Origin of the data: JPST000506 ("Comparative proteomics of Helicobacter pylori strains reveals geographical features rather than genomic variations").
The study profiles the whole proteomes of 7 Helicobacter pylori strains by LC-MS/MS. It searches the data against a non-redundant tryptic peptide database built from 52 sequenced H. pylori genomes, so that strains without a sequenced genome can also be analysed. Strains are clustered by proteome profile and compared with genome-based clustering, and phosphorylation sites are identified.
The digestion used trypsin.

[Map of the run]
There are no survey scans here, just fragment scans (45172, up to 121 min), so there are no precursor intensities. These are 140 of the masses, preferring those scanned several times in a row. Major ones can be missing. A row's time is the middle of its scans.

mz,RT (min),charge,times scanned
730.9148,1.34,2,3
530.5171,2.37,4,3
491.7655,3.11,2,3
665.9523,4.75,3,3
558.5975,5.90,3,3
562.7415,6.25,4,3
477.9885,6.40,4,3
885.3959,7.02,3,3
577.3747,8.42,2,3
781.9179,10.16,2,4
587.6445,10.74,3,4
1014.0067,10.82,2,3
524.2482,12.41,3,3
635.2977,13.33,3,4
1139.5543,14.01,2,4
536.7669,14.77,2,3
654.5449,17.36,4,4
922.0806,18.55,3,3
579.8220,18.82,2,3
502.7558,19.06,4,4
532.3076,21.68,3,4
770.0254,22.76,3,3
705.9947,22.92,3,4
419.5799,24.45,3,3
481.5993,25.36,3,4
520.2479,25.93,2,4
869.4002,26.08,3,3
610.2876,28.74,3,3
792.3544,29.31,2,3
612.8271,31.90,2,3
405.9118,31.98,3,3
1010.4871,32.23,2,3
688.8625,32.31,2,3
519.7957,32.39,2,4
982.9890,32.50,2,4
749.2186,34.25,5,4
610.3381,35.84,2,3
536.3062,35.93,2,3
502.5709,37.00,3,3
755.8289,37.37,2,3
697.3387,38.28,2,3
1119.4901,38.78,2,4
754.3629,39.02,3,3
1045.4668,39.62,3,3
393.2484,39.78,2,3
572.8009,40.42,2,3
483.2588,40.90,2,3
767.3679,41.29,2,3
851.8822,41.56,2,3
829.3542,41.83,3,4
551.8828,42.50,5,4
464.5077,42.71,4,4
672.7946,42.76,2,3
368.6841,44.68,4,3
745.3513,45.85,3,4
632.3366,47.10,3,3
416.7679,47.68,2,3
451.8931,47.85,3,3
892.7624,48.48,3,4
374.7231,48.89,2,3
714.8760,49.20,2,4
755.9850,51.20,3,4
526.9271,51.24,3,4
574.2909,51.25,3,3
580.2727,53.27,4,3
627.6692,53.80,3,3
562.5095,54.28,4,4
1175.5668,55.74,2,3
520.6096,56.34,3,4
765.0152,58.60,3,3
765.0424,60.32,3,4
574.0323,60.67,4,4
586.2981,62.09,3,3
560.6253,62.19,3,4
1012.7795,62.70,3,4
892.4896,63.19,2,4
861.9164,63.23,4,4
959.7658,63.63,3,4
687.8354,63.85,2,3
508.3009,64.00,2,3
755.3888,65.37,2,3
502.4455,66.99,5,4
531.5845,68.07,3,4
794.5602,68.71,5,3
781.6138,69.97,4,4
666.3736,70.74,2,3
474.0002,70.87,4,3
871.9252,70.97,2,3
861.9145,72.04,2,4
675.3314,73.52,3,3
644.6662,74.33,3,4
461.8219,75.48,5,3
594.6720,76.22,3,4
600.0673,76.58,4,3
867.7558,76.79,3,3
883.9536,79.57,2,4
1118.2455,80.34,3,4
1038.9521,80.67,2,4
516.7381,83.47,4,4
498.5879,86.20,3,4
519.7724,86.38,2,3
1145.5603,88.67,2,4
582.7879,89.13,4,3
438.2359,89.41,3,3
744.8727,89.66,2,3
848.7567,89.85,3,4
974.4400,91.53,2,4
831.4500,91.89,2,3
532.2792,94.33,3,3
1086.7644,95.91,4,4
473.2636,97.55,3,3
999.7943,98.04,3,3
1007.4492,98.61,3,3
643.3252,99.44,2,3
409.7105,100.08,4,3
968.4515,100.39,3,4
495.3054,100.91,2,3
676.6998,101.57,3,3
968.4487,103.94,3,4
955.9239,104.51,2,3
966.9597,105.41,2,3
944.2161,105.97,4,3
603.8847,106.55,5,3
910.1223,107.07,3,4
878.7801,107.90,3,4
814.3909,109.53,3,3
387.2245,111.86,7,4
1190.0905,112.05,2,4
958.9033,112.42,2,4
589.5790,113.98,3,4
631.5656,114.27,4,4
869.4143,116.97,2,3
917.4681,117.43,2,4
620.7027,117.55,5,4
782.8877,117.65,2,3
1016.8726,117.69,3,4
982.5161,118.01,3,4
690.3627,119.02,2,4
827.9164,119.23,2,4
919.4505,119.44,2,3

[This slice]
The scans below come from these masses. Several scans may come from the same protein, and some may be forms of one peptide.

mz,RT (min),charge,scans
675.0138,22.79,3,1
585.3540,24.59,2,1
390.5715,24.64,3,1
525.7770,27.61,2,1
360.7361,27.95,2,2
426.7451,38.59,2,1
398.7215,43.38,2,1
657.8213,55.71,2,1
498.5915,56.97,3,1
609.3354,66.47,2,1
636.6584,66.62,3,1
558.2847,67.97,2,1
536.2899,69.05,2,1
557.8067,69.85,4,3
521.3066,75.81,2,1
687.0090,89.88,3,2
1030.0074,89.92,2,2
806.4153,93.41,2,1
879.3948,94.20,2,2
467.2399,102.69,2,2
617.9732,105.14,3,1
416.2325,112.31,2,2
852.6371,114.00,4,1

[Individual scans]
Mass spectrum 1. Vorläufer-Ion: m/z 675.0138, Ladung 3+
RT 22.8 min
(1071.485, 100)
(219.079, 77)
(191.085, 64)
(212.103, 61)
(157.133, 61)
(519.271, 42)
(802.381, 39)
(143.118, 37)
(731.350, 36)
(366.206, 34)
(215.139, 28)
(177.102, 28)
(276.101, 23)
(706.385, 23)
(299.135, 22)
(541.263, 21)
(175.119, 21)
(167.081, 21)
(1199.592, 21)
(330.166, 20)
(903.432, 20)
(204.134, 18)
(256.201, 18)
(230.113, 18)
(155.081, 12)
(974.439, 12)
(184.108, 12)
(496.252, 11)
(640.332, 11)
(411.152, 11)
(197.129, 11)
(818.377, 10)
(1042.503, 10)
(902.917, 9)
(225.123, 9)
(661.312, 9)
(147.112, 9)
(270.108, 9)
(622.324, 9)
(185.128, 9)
Best hit: AIPNSELVKPGDAPDAC(cam)LR - confident
Explained peaks:
157.133: a2
175.119: y1
185.128: b2
270.108: int. PGD
299.135: int. PNS
330.166: int. SEL
519.271: y4
541.263: int. PNSEL
640.332: int. PNSELV
731.350: y6
802.381: y7
974.439: y9
1071.485: y10
1199.592: y11

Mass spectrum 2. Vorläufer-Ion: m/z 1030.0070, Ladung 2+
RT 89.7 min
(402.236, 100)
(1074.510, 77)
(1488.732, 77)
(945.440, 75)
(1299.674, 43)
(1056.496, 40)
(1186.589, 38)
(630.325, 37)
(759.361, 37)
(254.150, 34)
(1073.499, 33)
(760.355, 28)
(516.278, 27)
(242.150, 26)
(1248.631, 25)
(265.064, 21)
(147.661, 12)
Best hit: GTIQDSSALIQWENNPSAK - fairly confident
Explained peaks:
242.150: int. IQ
254.150: b3-H2O
402.236: y4
516.278: y5
630.325: y6
759.361: y7
760.355: b8
945.440: y8
1073.499: y9
1186.589: y10
1299.674: y11

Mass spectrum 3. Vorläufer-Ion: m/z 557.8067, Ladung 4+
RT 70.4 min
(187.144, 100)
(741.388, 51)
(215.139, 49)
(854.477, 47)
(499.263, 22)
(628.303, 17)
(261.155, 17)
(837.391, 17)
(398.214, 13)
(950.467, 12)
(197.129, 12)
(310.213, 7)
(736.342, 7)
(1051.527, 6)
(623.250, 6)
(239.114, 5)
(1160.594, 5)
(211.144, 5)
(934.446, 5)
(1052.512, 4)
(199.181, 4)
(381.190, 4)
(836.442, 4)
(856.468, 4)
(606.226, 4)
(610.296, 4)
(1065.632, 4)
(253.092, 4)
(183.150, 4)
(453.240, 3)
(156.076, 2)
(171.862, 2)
Best hit: ITLTLQDHQNPLILETHNK - fairly confident
Explained peaks:
183.150: int. PL-CO
187.144: a2
197.129: b2-H2O
211.144: int. PL
215.139: b2
239.114: int. TH
253.092: int. DH
261.155: y2
310.213: b3-H2O
381.190: y3-NH3
398.214: y3
453.240: b8-NH3^2+
499.263: y4
610.296: y5-H2O
628.303: y5
741.388: y6
854.477: y7
856.468: b15-H2O^2+

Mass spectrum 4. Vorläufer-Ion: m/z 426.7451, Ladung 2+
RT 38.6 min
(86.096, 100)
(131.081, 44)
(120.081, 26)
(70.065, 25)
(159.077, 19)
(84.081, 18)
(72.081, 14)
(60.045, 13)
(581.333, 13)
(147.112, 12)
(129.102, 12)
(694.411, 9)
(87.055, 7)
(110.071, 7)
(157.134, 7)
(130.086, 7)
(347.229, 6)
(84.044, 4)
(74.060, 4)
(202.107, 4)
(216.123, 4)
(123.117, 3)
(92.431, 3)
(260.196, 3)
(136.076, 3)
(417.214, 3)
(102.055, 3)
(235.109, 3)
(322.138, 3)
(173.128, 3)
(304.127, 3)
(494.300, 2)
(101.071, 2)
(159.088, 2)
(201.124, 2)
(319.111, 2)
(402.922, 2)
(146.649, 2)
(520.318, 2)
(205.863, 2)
Best hit: SALSFSLK - confident
Explained peaks:
60.045: a1
84.081: imm(K-NH3)
86.096: imm(L/I)
120.081: imm(F)
129.102: y1-H2O
130.086: y1-NH3
131.081: a2
147.112: y1
159.077: b2
173.128: int. LS-CO
201.124: int. LS
235.109: int. SF
260.196: y2
304.127: int. SFS-H2O
322.138: int. SFS
347.229: y3
494.300: y4
581.333: y5
694.411: y6

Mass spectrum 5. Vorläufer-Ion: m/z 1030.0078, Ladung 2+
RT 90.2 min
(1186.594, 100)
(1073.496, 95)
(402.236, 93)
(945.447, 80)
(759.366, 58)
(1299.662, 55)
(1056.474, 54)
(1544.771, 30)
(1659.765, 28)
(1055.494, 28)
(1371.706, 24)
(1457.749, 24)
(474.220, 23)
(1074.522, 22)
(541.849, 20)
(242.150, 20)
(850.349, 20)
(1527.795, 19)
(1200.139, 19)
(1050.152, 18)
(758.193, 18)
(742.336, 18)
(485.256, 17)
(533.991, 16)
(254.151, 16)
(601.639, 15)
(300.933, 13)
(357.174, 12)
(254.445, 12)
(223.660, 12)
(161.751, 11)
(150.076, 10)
Same precursor as scan 2. Recurring here: scan 2's y4, y7, y8, y9, y10 and y11.
Best hit: GTIQDSSALIQWENNPSAK - confident
Explained peaks:
242.150: int. IQ
254.151: b3-H2O
402.236: y4
742.336: b8-H2O
759.366: y7
945.447: y8
1055.494: y9-H2O
1056.474: y9-NH3
1073.496: y9
1186.594: y10
1299.662: y11
1457.749: y13
1544.771: y14
1659.765: y15

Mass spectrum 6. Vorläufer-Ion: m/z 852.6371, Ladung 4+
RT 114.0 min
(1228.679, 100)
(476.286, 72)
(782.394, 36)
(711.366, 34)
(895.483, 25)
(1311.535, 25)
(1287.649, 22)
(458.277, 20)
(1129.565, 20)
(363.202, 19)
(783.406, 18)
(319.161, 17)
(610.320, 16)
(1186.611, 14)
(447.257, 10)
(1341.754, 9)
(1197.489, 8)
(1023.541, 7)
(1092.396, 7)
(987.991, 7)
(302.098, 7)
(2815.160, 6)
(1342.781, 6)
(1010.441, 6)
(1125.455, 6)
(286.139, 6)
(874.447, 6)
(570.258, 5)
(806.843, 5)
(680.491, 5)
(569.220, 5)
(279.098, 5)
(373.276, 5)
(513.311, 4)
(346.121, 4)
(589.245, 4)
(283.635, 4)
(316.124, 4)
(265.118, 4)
Best hit: NPYATHYYDEGLETESSYTYQLATYKGDK - fairly confident
Explained peaks:
302.098: int. DEG
319.161: y3
447.257: y4
610.320: y5
711.366: y6
782.394: y7
895.483: y8
1010.441: b8
1023.541: y9
1125.455: b9
1186.611: y10
1287.649: y11
1311.535: b11
Likely interfering peptide: SFKLPQVSEESVLLK, charge 2, m/z 852.48; its peaks: b3 363.202, b4 476.286, y11 1228.679, y12 1341.754

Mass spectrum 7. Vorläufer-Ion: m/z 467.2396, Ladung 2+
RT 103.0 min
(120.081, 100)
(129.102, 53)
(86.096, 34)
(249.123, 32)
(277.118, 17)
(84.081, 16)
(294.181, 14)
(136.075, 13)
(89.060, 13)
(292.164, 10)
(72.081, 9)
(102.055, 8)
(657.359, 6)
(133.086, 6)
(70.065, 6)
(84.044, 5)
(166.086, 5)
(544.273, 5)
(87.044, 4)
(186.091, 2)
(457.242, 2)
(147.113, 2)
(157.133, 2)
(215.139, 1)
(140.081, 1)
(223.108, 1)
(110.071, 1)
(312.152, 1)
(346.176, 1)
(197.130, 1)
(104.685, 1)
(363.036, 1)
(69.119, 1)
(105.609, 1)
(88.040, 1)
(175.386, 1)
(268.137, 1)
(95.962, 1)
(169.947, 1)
Best hit: FEISYKF - confident
Explained peaks:
84.044: imm(E-H2O)
84.081: imm(K-NH3)
86.096: imm(L/I)
102.055: imm(E)
120.081: imm(F)
136.075: imm(Y)
166.086: y1
249.123: a2
277.118: b2
292.164: int. YK
294.181: y2
457.242: y3
544.273: y4
657.359: y5

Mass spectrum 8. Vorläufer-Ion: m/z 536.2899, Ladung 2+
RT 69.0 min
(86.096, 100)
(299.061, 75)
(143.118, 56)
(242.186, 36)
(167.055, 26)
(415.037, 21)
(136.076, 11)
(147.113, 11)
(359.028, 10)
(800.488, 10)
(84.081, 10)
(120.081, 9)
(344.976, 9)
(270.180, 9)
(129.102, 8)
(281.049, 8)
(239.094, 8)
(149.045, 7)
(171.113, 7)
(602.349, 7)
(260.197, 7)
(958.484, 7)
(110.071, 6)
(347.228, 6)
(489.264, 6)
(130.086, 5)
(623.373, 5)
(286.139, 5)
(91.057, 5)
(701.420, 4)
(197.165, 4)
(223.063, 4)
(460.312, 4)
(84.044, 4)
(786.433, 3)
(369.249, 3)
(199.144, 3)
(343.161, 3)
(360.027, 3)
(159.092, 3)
Best hit: LGDYYLSLK - confident
Explained peaks:
84.081: imm(K-NH3)
86.096: imm(L/I)
129.102: y1-H2O
130.086: y1-NH3
136.076: imm(Y)
143.118: a2
147.113: y1
171.113: b2
242.186: y2-H2O
260.197: y2
286.139: b3
347.228: y3
460.312: y4
623.373: y5
786.433: y6
958.484: y8

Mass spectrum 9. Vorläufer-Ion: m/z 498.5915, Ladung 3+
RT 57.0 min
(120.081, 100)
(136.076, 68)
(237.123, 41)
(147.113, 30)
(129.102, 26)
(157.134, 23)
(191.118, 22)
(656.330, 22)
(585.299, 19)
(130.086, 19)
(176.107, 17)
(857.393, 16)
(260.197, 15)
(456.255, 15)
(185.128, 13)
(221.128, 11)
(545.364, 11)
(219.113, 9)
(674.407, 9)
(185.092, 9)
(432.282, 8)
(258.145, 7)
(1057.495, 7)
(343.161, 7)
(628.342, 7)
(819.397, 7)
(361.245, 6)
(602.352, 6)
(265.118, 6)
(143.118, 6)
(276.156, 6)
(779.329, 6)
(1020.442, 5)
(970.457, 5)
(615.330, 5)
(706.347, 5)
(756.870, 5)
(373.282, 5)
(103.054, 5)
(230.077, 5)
Best hit: TYDRNELNDLLK - confident
Explained peaks:
129.102: y1-H2O
130.086: y1-NH3
136.076: imm(Y)
147.113: y1
237.123: a2
260.197: y2
265.118: b2
343.161: int. LND
373.282: y3
602.352: y5
615.330: y10^2+
779.329: b6

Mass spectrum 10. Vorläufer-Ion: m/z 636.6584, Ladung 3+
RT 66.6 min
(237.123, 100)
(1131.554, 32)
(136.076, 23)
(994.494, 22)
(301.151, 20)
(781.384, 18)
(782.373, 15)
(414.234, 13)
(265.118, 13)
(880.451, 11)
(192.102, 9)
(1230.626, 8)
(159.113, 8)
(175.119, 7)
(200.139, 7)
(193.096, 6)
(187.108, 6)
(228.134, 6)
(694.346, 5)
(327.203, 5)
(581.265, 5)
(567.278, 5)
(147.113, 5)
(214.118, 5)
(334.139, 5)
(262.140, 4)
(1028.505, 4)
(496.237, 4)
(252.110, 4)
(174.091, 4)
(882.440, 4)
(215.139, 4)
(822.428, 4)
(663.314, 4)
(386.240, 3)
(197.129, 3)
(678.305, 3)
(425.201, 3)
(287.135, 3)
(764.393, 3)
Best hit: TYSVNLVHNVSLNYER - confident
Explained peaks:
136.076: imm(Y)
159.113: int. SV-CO
175.119: y1
187.108: int. SV
200.139: int. NL-CO
214.118: int. VN
228.134: int. NL
237.123: a2
252.110: int. HN
265.118: b2
287.135: y2-NH3
301.151: int. SVN
327.203: int. VNL
334.139: b3-H2O
414.234: int. SVNL
581.265: y4
694.346: y5
781.384: y6
822.428: y14^2+
880.451: y7
994.494: y8
1028.505: b9
1131.554: y9
1230.626: y10

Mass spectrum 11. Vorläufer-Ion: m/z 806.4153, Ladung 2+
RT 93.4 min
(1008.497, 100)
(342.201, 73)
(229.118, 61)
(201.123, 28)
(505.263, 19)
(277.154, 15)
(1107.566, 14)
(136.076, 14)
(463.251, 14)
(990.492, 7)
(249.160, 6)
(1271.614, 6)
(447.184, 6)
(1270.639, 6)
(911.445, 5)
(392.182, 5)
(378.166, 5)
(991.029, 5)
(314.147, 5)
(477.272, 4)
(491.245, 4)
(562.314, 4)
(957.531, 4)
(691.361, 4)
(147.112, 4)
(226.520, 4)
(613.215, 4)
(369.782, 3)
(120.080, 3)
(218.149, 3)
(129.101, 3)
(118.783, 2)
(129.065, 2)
Best hit: DIIYVPGYEVSGTAK - confident
Explained peaks:
129.101: y1-H2O
136.076: imm(Y)
147.112: y1
201.123: a2
218.149: y2
229.118: b2
249.160: int. IY-CO
277.154: int. IY
342.201: b3
392.182: int. YEV
447.184: int. PGYE
463.251: y5
477.272: a4
505.263: b4
562.314: y6
691.361: y7
911.445: y9
990.492: y10-H2O
1008.497: y10
1107.566: y11
1270.639: y12

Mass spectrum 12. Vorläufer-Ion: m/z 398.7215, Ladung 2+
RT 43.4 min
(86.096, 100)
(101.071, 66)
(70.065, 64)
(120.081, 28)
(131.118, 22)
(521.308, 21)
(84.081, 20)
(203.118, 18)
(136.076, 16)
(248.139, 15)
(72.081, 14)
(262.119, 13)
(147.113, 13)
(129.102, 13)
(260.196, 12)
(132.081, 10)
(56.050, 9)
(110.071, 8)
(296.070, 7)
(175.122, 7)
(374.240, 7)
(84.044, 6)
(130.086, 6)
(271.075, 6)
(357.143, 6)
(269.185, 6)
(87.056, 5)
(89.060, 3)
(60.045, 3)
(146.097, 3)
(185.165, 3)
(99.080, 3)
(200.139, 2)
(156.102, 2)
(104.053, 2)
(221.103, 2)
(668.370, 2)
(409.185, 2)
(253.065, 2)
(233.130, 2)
Best hit: AFGFNLK - leaning
Explained peaks:
84.081: imm(K-NH3)
86.096: imm(L/I)
87.056: imm(N)
120.081: imm(F)
129.102: y1-H2O
130.086: y1-NH3
147.113: y1
248.139: a3
260.196: y2
374.240: y3
521.308: y4

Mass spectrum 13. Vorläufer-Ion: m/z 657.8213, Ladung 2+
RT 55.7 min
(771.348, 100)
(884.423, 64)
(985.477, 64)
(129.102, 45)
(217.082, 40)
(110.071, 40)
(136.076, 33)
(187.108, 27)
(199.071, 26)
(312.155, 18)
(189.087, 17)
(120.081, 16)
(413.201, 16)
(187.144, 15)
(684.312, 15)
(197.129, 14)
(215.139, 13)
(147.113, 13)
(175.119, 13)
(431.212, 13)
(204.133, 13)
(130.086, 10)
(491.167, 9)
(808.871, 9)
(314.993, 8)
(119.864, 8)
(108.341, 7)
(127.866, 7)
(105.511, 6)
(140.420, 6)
Best hit: DTLTLSYNMTR - confident
Explained peaks:
136.076: imm(Y)
175.119: y1
187.144: int. TL-CO
189.087: a2
197.129: int. TL-H2O
199.071: b2-H2O
215.139: int. TL
217.082: b2
312.155: b3-H2O
413.201: b4-H2O
431.212: b4
684.312: y5
771.348: y6
884.423: y7
985.477: y8

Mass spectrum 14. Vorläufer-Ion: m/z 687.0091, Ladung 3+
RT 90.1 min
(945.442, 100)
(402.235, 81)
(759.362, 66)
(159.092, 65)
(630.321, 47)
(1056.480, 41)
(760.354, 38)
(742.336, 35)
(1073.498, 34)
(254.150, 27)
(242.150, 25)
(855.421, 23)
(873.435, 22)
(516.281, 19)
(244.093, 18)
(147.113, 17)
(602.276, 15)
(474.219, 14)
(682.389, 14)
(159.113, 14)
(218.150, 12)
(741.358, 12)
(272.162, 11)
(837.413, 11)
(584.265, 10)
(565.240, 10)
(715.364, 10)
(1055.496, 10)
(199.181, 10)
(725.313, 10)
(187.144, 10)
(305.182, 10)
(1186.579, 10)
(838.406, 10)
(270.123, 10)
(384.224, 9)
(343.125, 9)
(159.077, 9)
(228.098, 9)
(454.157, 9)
Same neutral mass as scan 5, in a different charge state and at about the same time. The peaks in common include scan 5's y4, y7, y8, y9 and y10.
Best hit: GTIQDSSALIQWENNPSAK - confident
Explained peaks:
147.113: y1
159.077: b2
159.092: imm(W)
218.150: y2
242.150: int. IQ
244.093: int. QD
254.150: b3-H2O
272.162: b3
305.182: y3
384.224: y4-H2O
402.235: y4
516.281: y5
584.265: b6-H2O
602.276: b6
630.321: y6
741.358: y7-H2O
742.336: b8-H2O
759.362: y7
760.354: b8
855.421: b9-H2O
873.435: b9
945.442: y8
1055.496: y9-H2O
1056.480: y9-NH3
1073.498: y9
1186.579: y10

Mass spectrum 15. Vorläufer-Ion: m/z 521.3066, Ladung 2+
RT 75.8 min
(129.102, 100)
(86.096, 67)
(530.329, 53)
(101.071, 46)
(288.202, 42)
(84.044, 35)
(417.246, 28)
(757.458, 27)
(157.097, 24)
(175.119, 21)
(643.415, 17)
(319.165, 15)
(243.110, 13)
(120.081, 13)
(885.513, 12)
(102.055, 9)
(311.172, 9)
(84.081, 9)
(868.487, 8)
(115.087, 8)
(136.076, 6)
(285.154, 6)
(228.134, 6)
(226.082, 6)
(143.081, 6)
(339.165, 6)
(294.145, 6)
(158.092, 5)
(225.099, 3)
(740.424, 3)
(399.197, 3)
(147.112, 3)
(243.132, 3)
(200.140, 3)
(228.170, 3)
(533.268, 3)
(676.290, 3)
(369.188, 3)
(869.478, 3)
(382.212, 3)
Best hit: GVQNILELR - leaning or GVQNLLELR - doubtful
The sequence fits with Ile and with Leu.
Explained peaks, taking the likeliest candidate:
84.044: imm(E-H2O)
86.096: imm(L/I)
101.071: imm(Q)
102.055: imm(E)
129.102: a2
157.097: b2
158.092: y1-NH3
175.119: y1
200.140: int. VQ-CO
228.134: int. VQ
243.110: int. QN
243.132: int. LE
285.154: b3
288.202: y2
399.197: b4
417.246: y3
530.329: y4
643.415: y5
740.424: y6-NH3
757.458: y6
868.487: y7-NH3
885.513: y7

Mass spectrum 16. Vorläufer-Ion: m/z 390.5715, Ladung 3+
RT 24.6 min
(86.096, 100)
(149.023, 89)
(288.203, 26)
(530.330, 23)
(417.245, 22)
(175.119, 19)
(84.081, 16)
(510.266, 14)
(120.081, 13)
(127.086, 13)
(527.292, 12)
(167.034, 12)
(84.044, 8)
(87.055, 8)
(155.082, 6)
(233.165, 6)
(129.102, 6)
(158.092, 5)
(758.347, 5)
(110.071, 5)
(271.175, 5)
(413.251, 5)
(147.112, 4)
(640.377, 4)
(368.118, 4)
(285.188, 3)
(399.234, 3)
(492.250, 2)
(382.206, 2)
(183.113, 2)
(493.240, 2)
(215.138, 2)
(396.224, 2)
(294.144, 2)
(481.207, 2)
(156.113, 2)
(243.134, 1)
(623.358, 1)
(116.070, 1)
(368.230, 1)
Best hit: KGVQNILELR - leaning or KGVQNLLELR - doubtful
The sequence fits with Ile and with Leu.
Explained peaks, taking the likeliest candidate:
84.044: imm(E-H2O)
84.081: imm(K-NH3)
86.096: imm(L/I)
87.055: imm(N)
158.092: y1-NH3
175.119: y1
215.138: int. LE-CO
243.134: int. LE
271.175: y2-NH3
285.188: b3
288.203: y2
368.230: b7-H2O^2+
396.224: b4-NH3
399.234: y3-H2O
413.251: b4
417.245: y3
510.266: b5-NH3
527.292: b5
530.330: y4
640.377: b6

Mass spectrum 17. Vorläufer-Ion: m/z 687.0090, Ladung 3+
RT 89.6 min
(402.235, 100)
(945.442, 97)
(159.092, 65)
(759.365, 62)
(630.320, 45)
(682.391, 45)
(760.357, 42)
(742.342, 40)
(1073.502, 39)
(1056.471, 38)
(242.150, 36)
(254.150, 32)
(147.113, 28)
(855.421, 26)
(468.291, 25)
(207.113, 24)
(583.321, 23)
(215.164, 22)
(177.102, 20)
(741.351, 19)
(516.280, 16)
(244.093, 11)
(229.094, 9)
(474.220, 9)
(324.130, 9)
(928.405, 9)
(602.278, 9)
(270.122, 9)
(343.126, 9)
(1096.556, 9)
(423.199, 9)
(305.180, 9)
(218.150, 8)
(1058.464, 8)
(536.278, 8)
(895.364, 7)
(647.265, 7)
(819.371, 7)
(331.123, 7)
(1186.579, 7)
Same precursor as scan 14. Recurring here: that scan's y3, y4, y5, y6, y7, y8, y9 and y10.
Best hit: GTIQDSSALIQWENNPSAK - confident
Explained peaks:
147.113: y1
159.092: imm(W)
218.150: y2
229.094: int. NN
242.150: int. IQ
244.093: int. QD
254.150: b3-H2O
305.180: y3
331.123: int. QDS
402.235: y4
516.280: y5
602.278: b6
630.320: y6
741.351: y7-H2O
742.342: b8-H2O
759.365: y7
855.421: b9-H2O
945.442: y8
1056.471: y9-NH3
1073.502: y9
1096.556: b11-H2O
1186.579: y10

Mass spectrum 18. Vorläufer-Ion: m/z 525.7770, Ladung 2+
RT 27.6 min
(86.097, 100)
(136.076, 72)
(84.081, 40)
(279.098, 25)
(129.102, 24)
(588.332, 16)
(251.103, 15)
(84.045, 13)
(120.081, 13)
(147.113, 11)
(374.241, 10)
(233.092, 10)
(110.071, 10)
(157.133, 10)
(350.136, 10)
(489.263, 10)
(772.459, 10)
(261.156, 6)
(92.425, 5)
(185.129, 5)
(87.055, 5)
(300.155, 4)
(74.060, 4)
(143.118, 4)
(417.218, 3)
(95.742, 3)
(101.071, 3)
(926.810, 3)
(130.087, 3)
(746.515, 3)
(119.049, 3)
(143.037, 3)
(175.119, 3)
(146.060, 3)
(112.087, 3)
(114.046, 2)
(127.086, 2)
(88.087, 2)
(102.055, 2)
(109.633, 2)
Best hit: YDAIVDLGGK - confident
Explained peaks:
84.081: imm(K-NH3)
86.097: imm(L/I)
129.102: y1-H2O
130.087: y1-NH3
136.076: imm(Y)
147.113: y1
157.133: int. AI-CO
185.129: int. AI
251.103: a2
261.156: y3
279.098: b2
300.155: int. DAI
350.136: b3
374.241: y4
489.263: y5
588.332: y6
772.459: y8

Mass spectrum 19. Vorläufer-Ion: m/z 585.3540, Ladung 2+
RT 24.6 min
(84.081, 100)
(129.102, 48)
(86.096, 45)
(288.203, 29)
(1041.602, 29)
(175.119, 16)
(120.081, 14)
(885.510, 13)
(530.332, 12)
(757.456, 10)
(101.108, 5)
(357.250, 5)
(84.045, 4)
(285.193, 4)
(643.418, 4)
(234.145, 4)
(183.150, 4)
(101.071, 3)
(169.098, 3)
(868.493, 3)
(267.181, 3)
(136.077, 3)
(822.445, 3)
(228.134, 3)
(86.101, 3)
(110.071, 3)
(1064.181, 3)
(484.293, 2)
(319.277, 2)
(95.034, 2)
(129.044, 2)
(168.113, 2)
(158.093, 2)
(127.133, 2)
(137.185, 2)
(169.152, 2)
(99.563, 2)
Best hit: KGVQNILELR - leaning or KGVQNLLELR - doubtful
The sequence fits with Ile and with Leu.
Explained peaks, taking the likeliest candidate:
84.045: imm(E-H2O)
84.081: imm(K-NH3)
86.096: imm(L/I)
101.071: imm(Q)
101.108: a1
158.093: y1-NH3
168.113: b2-H2O
169.098: b2-NH3
175.119: y1
228.134: int. VQ
267.181: b3-H2O
285.193: b3
288.203: y2
530.332: y4
643.418: y5
757.456: y6
868.493: y7-NH3
885.510: y7
1041.602: y9

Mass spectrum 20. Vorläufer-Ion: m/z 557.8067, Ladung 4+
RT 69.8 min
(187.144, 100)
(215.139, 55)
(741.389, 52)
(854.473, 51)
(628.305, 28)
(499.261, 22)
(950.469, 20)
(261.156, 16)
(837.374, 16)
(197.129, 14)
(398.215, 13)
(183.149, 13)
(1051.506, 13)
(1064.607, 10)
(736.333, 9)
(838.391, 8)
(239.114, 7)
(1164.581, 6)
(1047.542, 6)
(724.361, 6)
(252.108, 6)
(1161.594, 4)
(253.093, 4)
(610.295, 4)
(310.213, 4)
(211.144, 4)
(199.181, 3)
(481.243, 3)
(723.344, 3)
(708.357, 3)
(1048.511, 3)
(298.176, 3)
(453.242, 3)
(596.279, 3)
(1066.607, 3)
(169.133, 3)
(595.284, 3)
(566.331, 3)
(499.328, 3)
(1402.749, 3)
The same precursor as scan 3. The peaks in common include scan 3's b2, y2, y3, y4, y5, y6 and y7.
Best hit: ITLTLQDHQNPLILETHNK - fairly confident
Explained peaks:
183.149: int. PL-CO
187.144: a2
197.129: b2-H2O
211.144: int. PL
215.139: b2
239.114: int. TH
252.108: int. HN
253.093: int. DH
261.156: y2
310.213: b3-H2O
398.215: y3
453.242: b8-NH3^2+
481.243: int. LETH
499.261: y4
610.295: y5-H2O
628.305: y5
724.361: y6-NH3
741.389: y6
854.473: y7
1064.607: y9

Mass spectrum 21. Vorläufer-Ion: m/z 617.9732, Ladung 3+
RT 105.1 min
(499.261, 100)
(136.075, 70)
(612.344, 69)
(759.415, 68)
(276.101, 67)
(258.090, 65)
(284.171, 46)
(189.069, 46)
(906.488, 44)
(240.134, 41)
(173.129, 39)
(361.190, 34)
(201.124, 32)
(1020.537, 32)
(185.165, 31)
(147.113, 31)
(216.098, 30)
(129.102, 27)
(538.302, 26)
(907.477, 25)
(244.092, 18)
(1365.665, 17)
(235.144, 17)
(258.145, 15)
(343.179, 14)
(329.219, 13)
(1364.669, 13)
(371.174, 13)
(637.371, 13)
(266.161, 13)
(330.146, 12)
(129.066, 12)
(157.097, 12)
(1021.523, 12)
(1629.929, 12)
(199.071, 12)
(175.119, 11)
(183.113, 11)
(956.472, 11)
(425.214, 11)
Best hit: MGSLVGADTNFFISQHK - confident
Explained peaks:
129.066: int. GA
129.102: y1-H2O
147.113: y1
157.097: int. VG
173.129: int. SL-CO
183.113: int. SL-H2O
189.069: b2
201.124: int. SL
216.098: int. TN
240.134: int. GSL-H2O
244.092: int. GAD
258.090: b3-H2O
258.145: int. GSL
266.161: y2-H2O
276.101: b3
284.171: y2
371.174: b4-H2O
499.261: y4
612.344: y5
759.415: y6
906.488: y7
1364.669: y12
1365.665: y12 isotope

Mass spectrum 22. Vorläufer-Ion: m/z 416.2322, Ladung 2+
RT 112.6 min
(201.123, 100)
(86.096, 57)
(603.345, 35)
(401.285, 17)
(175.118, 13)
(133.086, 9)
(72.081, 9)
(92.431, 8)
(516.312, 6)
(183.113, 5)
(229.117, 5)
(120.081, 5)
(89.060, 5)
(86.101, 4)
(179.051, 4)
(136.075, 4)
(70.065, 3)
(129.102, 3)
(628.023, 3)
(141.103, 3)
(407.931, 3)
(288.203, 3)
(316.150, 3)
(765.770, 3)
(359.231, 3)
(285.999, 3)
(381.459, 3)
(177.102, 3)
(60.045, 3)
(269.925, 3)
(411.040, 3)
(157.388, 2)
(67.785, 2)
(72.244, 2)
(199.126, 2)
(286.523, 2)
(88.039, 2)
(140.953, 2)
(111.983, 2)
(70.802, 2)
Best hit: DLSDLLR - leaning or DLSDILR - doubtful
The sequence fits with Ile and with Leu.
Explained peaks, taking the likeliest candidate:
60.045: imm(S)
86.096: imm(L/I)
88.039: a1
175.118: y1
201.123: a2
229.117: b2
288.203: y2
316.150: b3
401.285: y3
516.312: y4
603.345: y5

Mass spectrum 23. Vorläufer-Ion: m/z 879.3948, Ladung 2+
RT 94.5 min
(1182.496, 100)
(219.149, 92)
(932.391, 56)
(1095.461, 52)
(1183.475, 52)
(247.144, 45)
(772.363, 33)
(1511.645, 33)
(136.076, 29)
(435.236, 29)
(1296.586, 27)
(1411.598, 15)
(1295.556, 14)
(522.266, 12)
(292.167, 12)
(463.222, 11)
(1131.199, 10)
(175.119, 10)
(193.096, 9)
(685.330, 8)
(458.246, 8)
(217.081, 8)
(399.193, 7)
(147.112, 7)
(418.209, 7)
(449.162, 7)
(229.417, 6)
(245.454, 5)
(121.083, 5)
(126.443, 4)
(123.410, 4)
Best hit: FVTDLSYC(cam)SYSPYR - confident
Explained peaks:
136.076: imm(Y)
175.119: y1
217.081: int. TD
219.149: a2
247.144: b2
418.209: y3-NH3
435.236: y3
463.222: b4
522.266: y4
685.330: y5
772.363: y6
932.391: y7
1095.461: y8
1182.496: y9
1295.556: y10
1511.645: y12

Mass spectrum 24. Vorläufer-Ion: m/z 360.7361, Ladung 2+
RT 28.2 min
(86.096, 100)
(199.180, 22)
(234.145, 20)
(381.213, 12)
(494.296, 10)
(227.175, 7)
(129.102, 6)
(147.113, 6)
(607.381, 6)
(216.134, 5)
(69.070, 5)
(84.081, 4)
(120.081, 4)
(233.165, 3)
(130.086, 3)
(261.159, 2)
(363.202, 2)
Best hit: no peptide assigned

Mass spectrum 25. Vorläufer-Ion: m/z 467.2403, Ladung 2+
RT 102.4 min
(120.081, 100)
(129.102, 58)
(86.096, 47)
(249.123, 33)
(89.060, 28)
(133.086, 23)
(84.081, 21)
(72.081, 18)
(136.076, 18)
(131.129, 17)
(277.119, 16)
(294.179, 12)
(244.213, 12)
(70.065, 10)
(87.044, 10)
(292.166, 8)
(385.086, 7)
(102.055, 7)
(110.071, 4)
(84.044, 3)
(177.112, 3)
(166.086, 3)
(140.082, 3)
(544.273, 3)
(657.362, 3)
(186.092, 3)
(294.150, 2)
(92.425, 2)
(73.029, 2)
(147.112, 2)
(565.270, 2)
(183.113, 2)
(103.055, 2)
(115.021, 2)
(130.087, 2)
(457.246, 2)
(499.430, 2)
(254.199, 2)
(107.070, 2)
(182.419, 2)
The same precursor as scan 7. Shared peaks include that scan's b2, y1, y2, y3, y4 and y5.
Best hit: FEISYKF - confident
Explained peaks:
84.044: imm(E-H2O)
84.081: imm(K-NH3)
86.096: imm(L/I)
102.055: imm(E)
120.081: imm(F)
136.076: imm(Y)
166.086: y1
249.123: a2
277.119: b2
292.166: int. YK
294.179: y2
457.246: y3
544.273: y4
657.362: y5

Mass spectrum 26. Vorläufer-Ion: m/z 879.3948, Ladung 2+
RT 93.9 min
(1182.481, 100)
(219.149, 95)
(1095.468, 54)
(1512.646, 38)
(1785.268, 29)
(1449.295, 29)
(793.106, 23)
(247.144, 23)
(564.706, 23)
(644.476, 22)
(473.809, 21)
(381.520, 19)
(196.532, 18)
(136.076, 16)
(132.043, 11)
Same precursor as scan 23. Recurring here: that scan's b2, y8 and y9.
Best hit: FVTDLSYC(cam)SYSPYR - tentative
Explained peaks:
136.076: imm(Y)
219.149: a2
247.144: b2
1095.468: y8
1182.481: y9

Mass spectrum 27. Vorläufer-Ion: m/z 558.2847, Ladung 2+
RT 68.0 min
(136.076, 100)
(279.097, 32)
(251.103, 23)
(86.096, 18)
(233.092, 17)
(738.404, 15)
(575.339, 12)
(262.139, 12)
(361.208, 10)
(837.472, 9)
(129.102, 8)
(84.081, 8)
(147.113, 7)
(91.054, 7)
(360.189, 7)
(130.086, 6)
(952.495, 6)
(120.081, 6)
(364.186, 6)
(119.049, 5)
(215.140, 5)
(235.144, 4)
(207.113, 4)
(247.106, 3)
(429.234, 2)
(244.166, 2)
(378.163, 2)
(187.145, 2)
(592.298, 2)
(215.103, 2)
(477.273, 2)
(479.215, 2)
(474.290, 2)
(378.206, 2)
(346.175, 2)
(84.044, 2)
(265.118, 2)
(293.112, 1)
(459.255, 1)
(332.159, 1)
Best hit: YDVYTLVDK - confident
Explained peaks:
84.081: imm(K-NH3)
86.096: imm(L/I)
129.102: y1-H2O
130.086: y1-NH3
136.076: imm(Y)
147.113: y1
187.145: int. TL-CO
215.103: int. DV
215.140: int. TL
247.106: int. YT-H2O
251.103: a2
262.139: y2
265.118: int. YT
279.097: b2
346.175: int. VYT-H2O
361.208: y3
364.186: int. VYT
378.163: b3
429.234: int. TLVD
474.290: y4
477.273: int. VYTL
479.215: int. DVYT
575.339: y5
738.404: y6
837.472: y7
952.495: y8

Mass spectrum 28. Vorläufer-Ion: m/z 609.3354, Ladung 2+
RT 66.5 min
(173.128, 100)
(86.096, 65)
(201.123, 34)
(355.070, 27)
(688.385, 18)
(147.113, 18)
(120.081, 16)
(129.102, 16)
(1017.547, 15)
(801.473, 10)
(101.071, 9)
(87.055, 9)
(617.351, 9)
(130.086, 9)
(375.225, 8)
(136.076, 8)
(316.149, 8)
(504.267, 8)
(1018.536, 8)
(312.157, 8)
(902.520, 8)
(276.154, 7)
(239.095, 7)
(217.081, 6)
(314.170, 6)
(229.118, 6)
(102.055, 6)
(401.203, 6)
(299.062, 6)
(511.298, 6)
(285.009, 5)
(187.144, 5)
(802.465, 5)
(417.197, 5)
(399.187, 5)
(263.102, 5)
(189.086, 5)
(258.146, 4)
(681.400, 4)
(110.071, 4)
Best hit: SLDTLAIEVEK - confident
Explained peaks:
86.096: imm(L/I)
102.055: imm(E)
129.102: y1-H2O
130.086: y1-NH3
147.113: y1
173.128: a2
189.086: int. DT-CO
201.123: b2
217.081: int. DT
229.118: int. LD
258.146: y2-H2O
276.154: y2
314.170: int. AIE
316.149: b3
375.225: y3
399.187: b4-H2O
401.203: int. DTLA
417.197: b4
504.267: y4
617.351: y5
688.385: y6
801.473: y7
902.520: y8
1017.547: y9

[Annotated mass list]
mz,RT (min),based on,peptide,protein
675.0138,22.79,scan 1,AIPNSELVKPGDAPDAC(cam)LR,TonB-dependent receptor (A0A1Q9JC68)
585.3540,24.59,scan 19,KGVQNILELR (I or L uncertain),zwf
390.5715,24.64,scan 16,KGVQNILELR (I or L uncertain),zwf
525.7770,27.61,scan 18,YDAIVDLGGK,PD(D/E)XK endonuclease domain-containing protein (A0A2T6T161)
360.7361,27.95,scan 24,unassigned,-
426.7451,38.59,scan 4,SALSFSLK,4-(cytidine 5'-diphospho)-2-C-methyl-D-erythritol kinase (A0A7K1NZP8)
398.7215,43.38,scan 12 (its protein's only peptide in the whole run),AFGFNLK (uncertain),"ATPase (A0A1A9HD74), if the peptide is right (rests on one peptide)"
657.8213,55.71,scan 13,DTLTLSYNMTR,TonB-dependent receptor (A0A1Q9JC68)
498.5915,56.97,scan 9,TYDRNELNDLLK,4-(cytidine 5'-diphospho)-2-C-methyl-D-erythritol kinase (A0A7K1NZP8)
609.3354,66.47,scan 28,SLDTLAIEVEK,4-(cytidine 5'-diphospho)-2-C-methyl-D-erythritol kinase (A0A7K1NZP8)
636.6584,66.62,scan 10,TYSVNLVHNVSLNYER,TonB-dependent receptor (A0A1Q9JC68)
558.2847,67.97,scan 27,YDVYTLVDK,TonB-dependent receptor (A0A1Q9JC68)
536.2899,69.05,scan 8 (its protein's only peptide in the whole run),LGDYYLSLK,KpsF/GutQ family sugar-phosphate isomerase (A0A7K1P1P6) (or a close relative) (rests on one peptide)
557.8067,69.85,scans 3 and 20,ITLTLQDHQNPLILETHNK,a variant or close relative of zwf
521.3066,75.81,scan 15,GVQNILELR (I or L uncertain),zwf
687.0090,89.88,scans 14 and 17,GTIQDSSALIQWENNPSAK,Fibronectin type-III domain-containing protein (A0ABD6QYU7)
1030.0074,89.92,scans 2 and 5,GTIQDSSALIQWENNPSAK,Fibronectin type-III domain-containing protein (A0ABD6QYU7)
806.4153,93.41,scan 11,DIIYVPGYEVSGTAK,TonB-dependent receptor (A0A1Q9JC68)
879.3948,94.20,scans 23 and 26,FVTDLSYC(cam)SYSPYR,TonB-dependent receptor (A0A1Q9JC68)
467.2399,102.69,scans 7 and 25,FEISYKF,TonB-dependent receptor (A0A1Q9JC68)
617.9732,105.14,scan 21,MGSLVGADTNFFISQHK,4-(cytidine 5'-diphospho)-2-C-methyl-D-erythritol kinase (A0A7K1NZP8)
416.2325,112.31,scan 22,DLSDLLR (I or L uncertain),DUF177 domain-containing protein (A0ABD7CBK0) (or a close relative)
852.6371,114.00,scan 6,NPYATHYYDEGLETESSYTYQLATYKGDK,Fibronectin type-III domain-containing protein (A0ABD6QYU7)

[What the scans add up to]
- Scans 1, 7, 10, 11, 13, 23, 25 and 27: 7 peptides of TonB-dependent receptor (BIZ48_06480, A0A1Q9JC68). These scans cover residues 263-273, 319-334, 455-473, 518-526, 632-646, 703-716 and 807-813 of its 813 residues. Scan 26 may belong here too.
- Scans 2, 5, 6, 14 and 17: 2 peptides of Fibronectin type-III domain-containing protein (B0X56_01120, A0ABD6QYU7). These scans cover residues 97-125 and 337-355 of its 419 residues.
- Scans 3, 15, 16, 19 and 20: 3 peptides of Glucose-6-phosphate 1-dehydrogenase (zwf, Q9ZKB2) or of its close relatives.
- Scans 4, 9, 21 and 28: 4 peptides of 4-(cytidine 5'-diphospho)-2-C-methyl-D-erythritol kinase (F7218_03245, A0A7K1NZP8). These scans cover residues 46-53, 88-98, 136-152 and 217-228 of its 268 residues.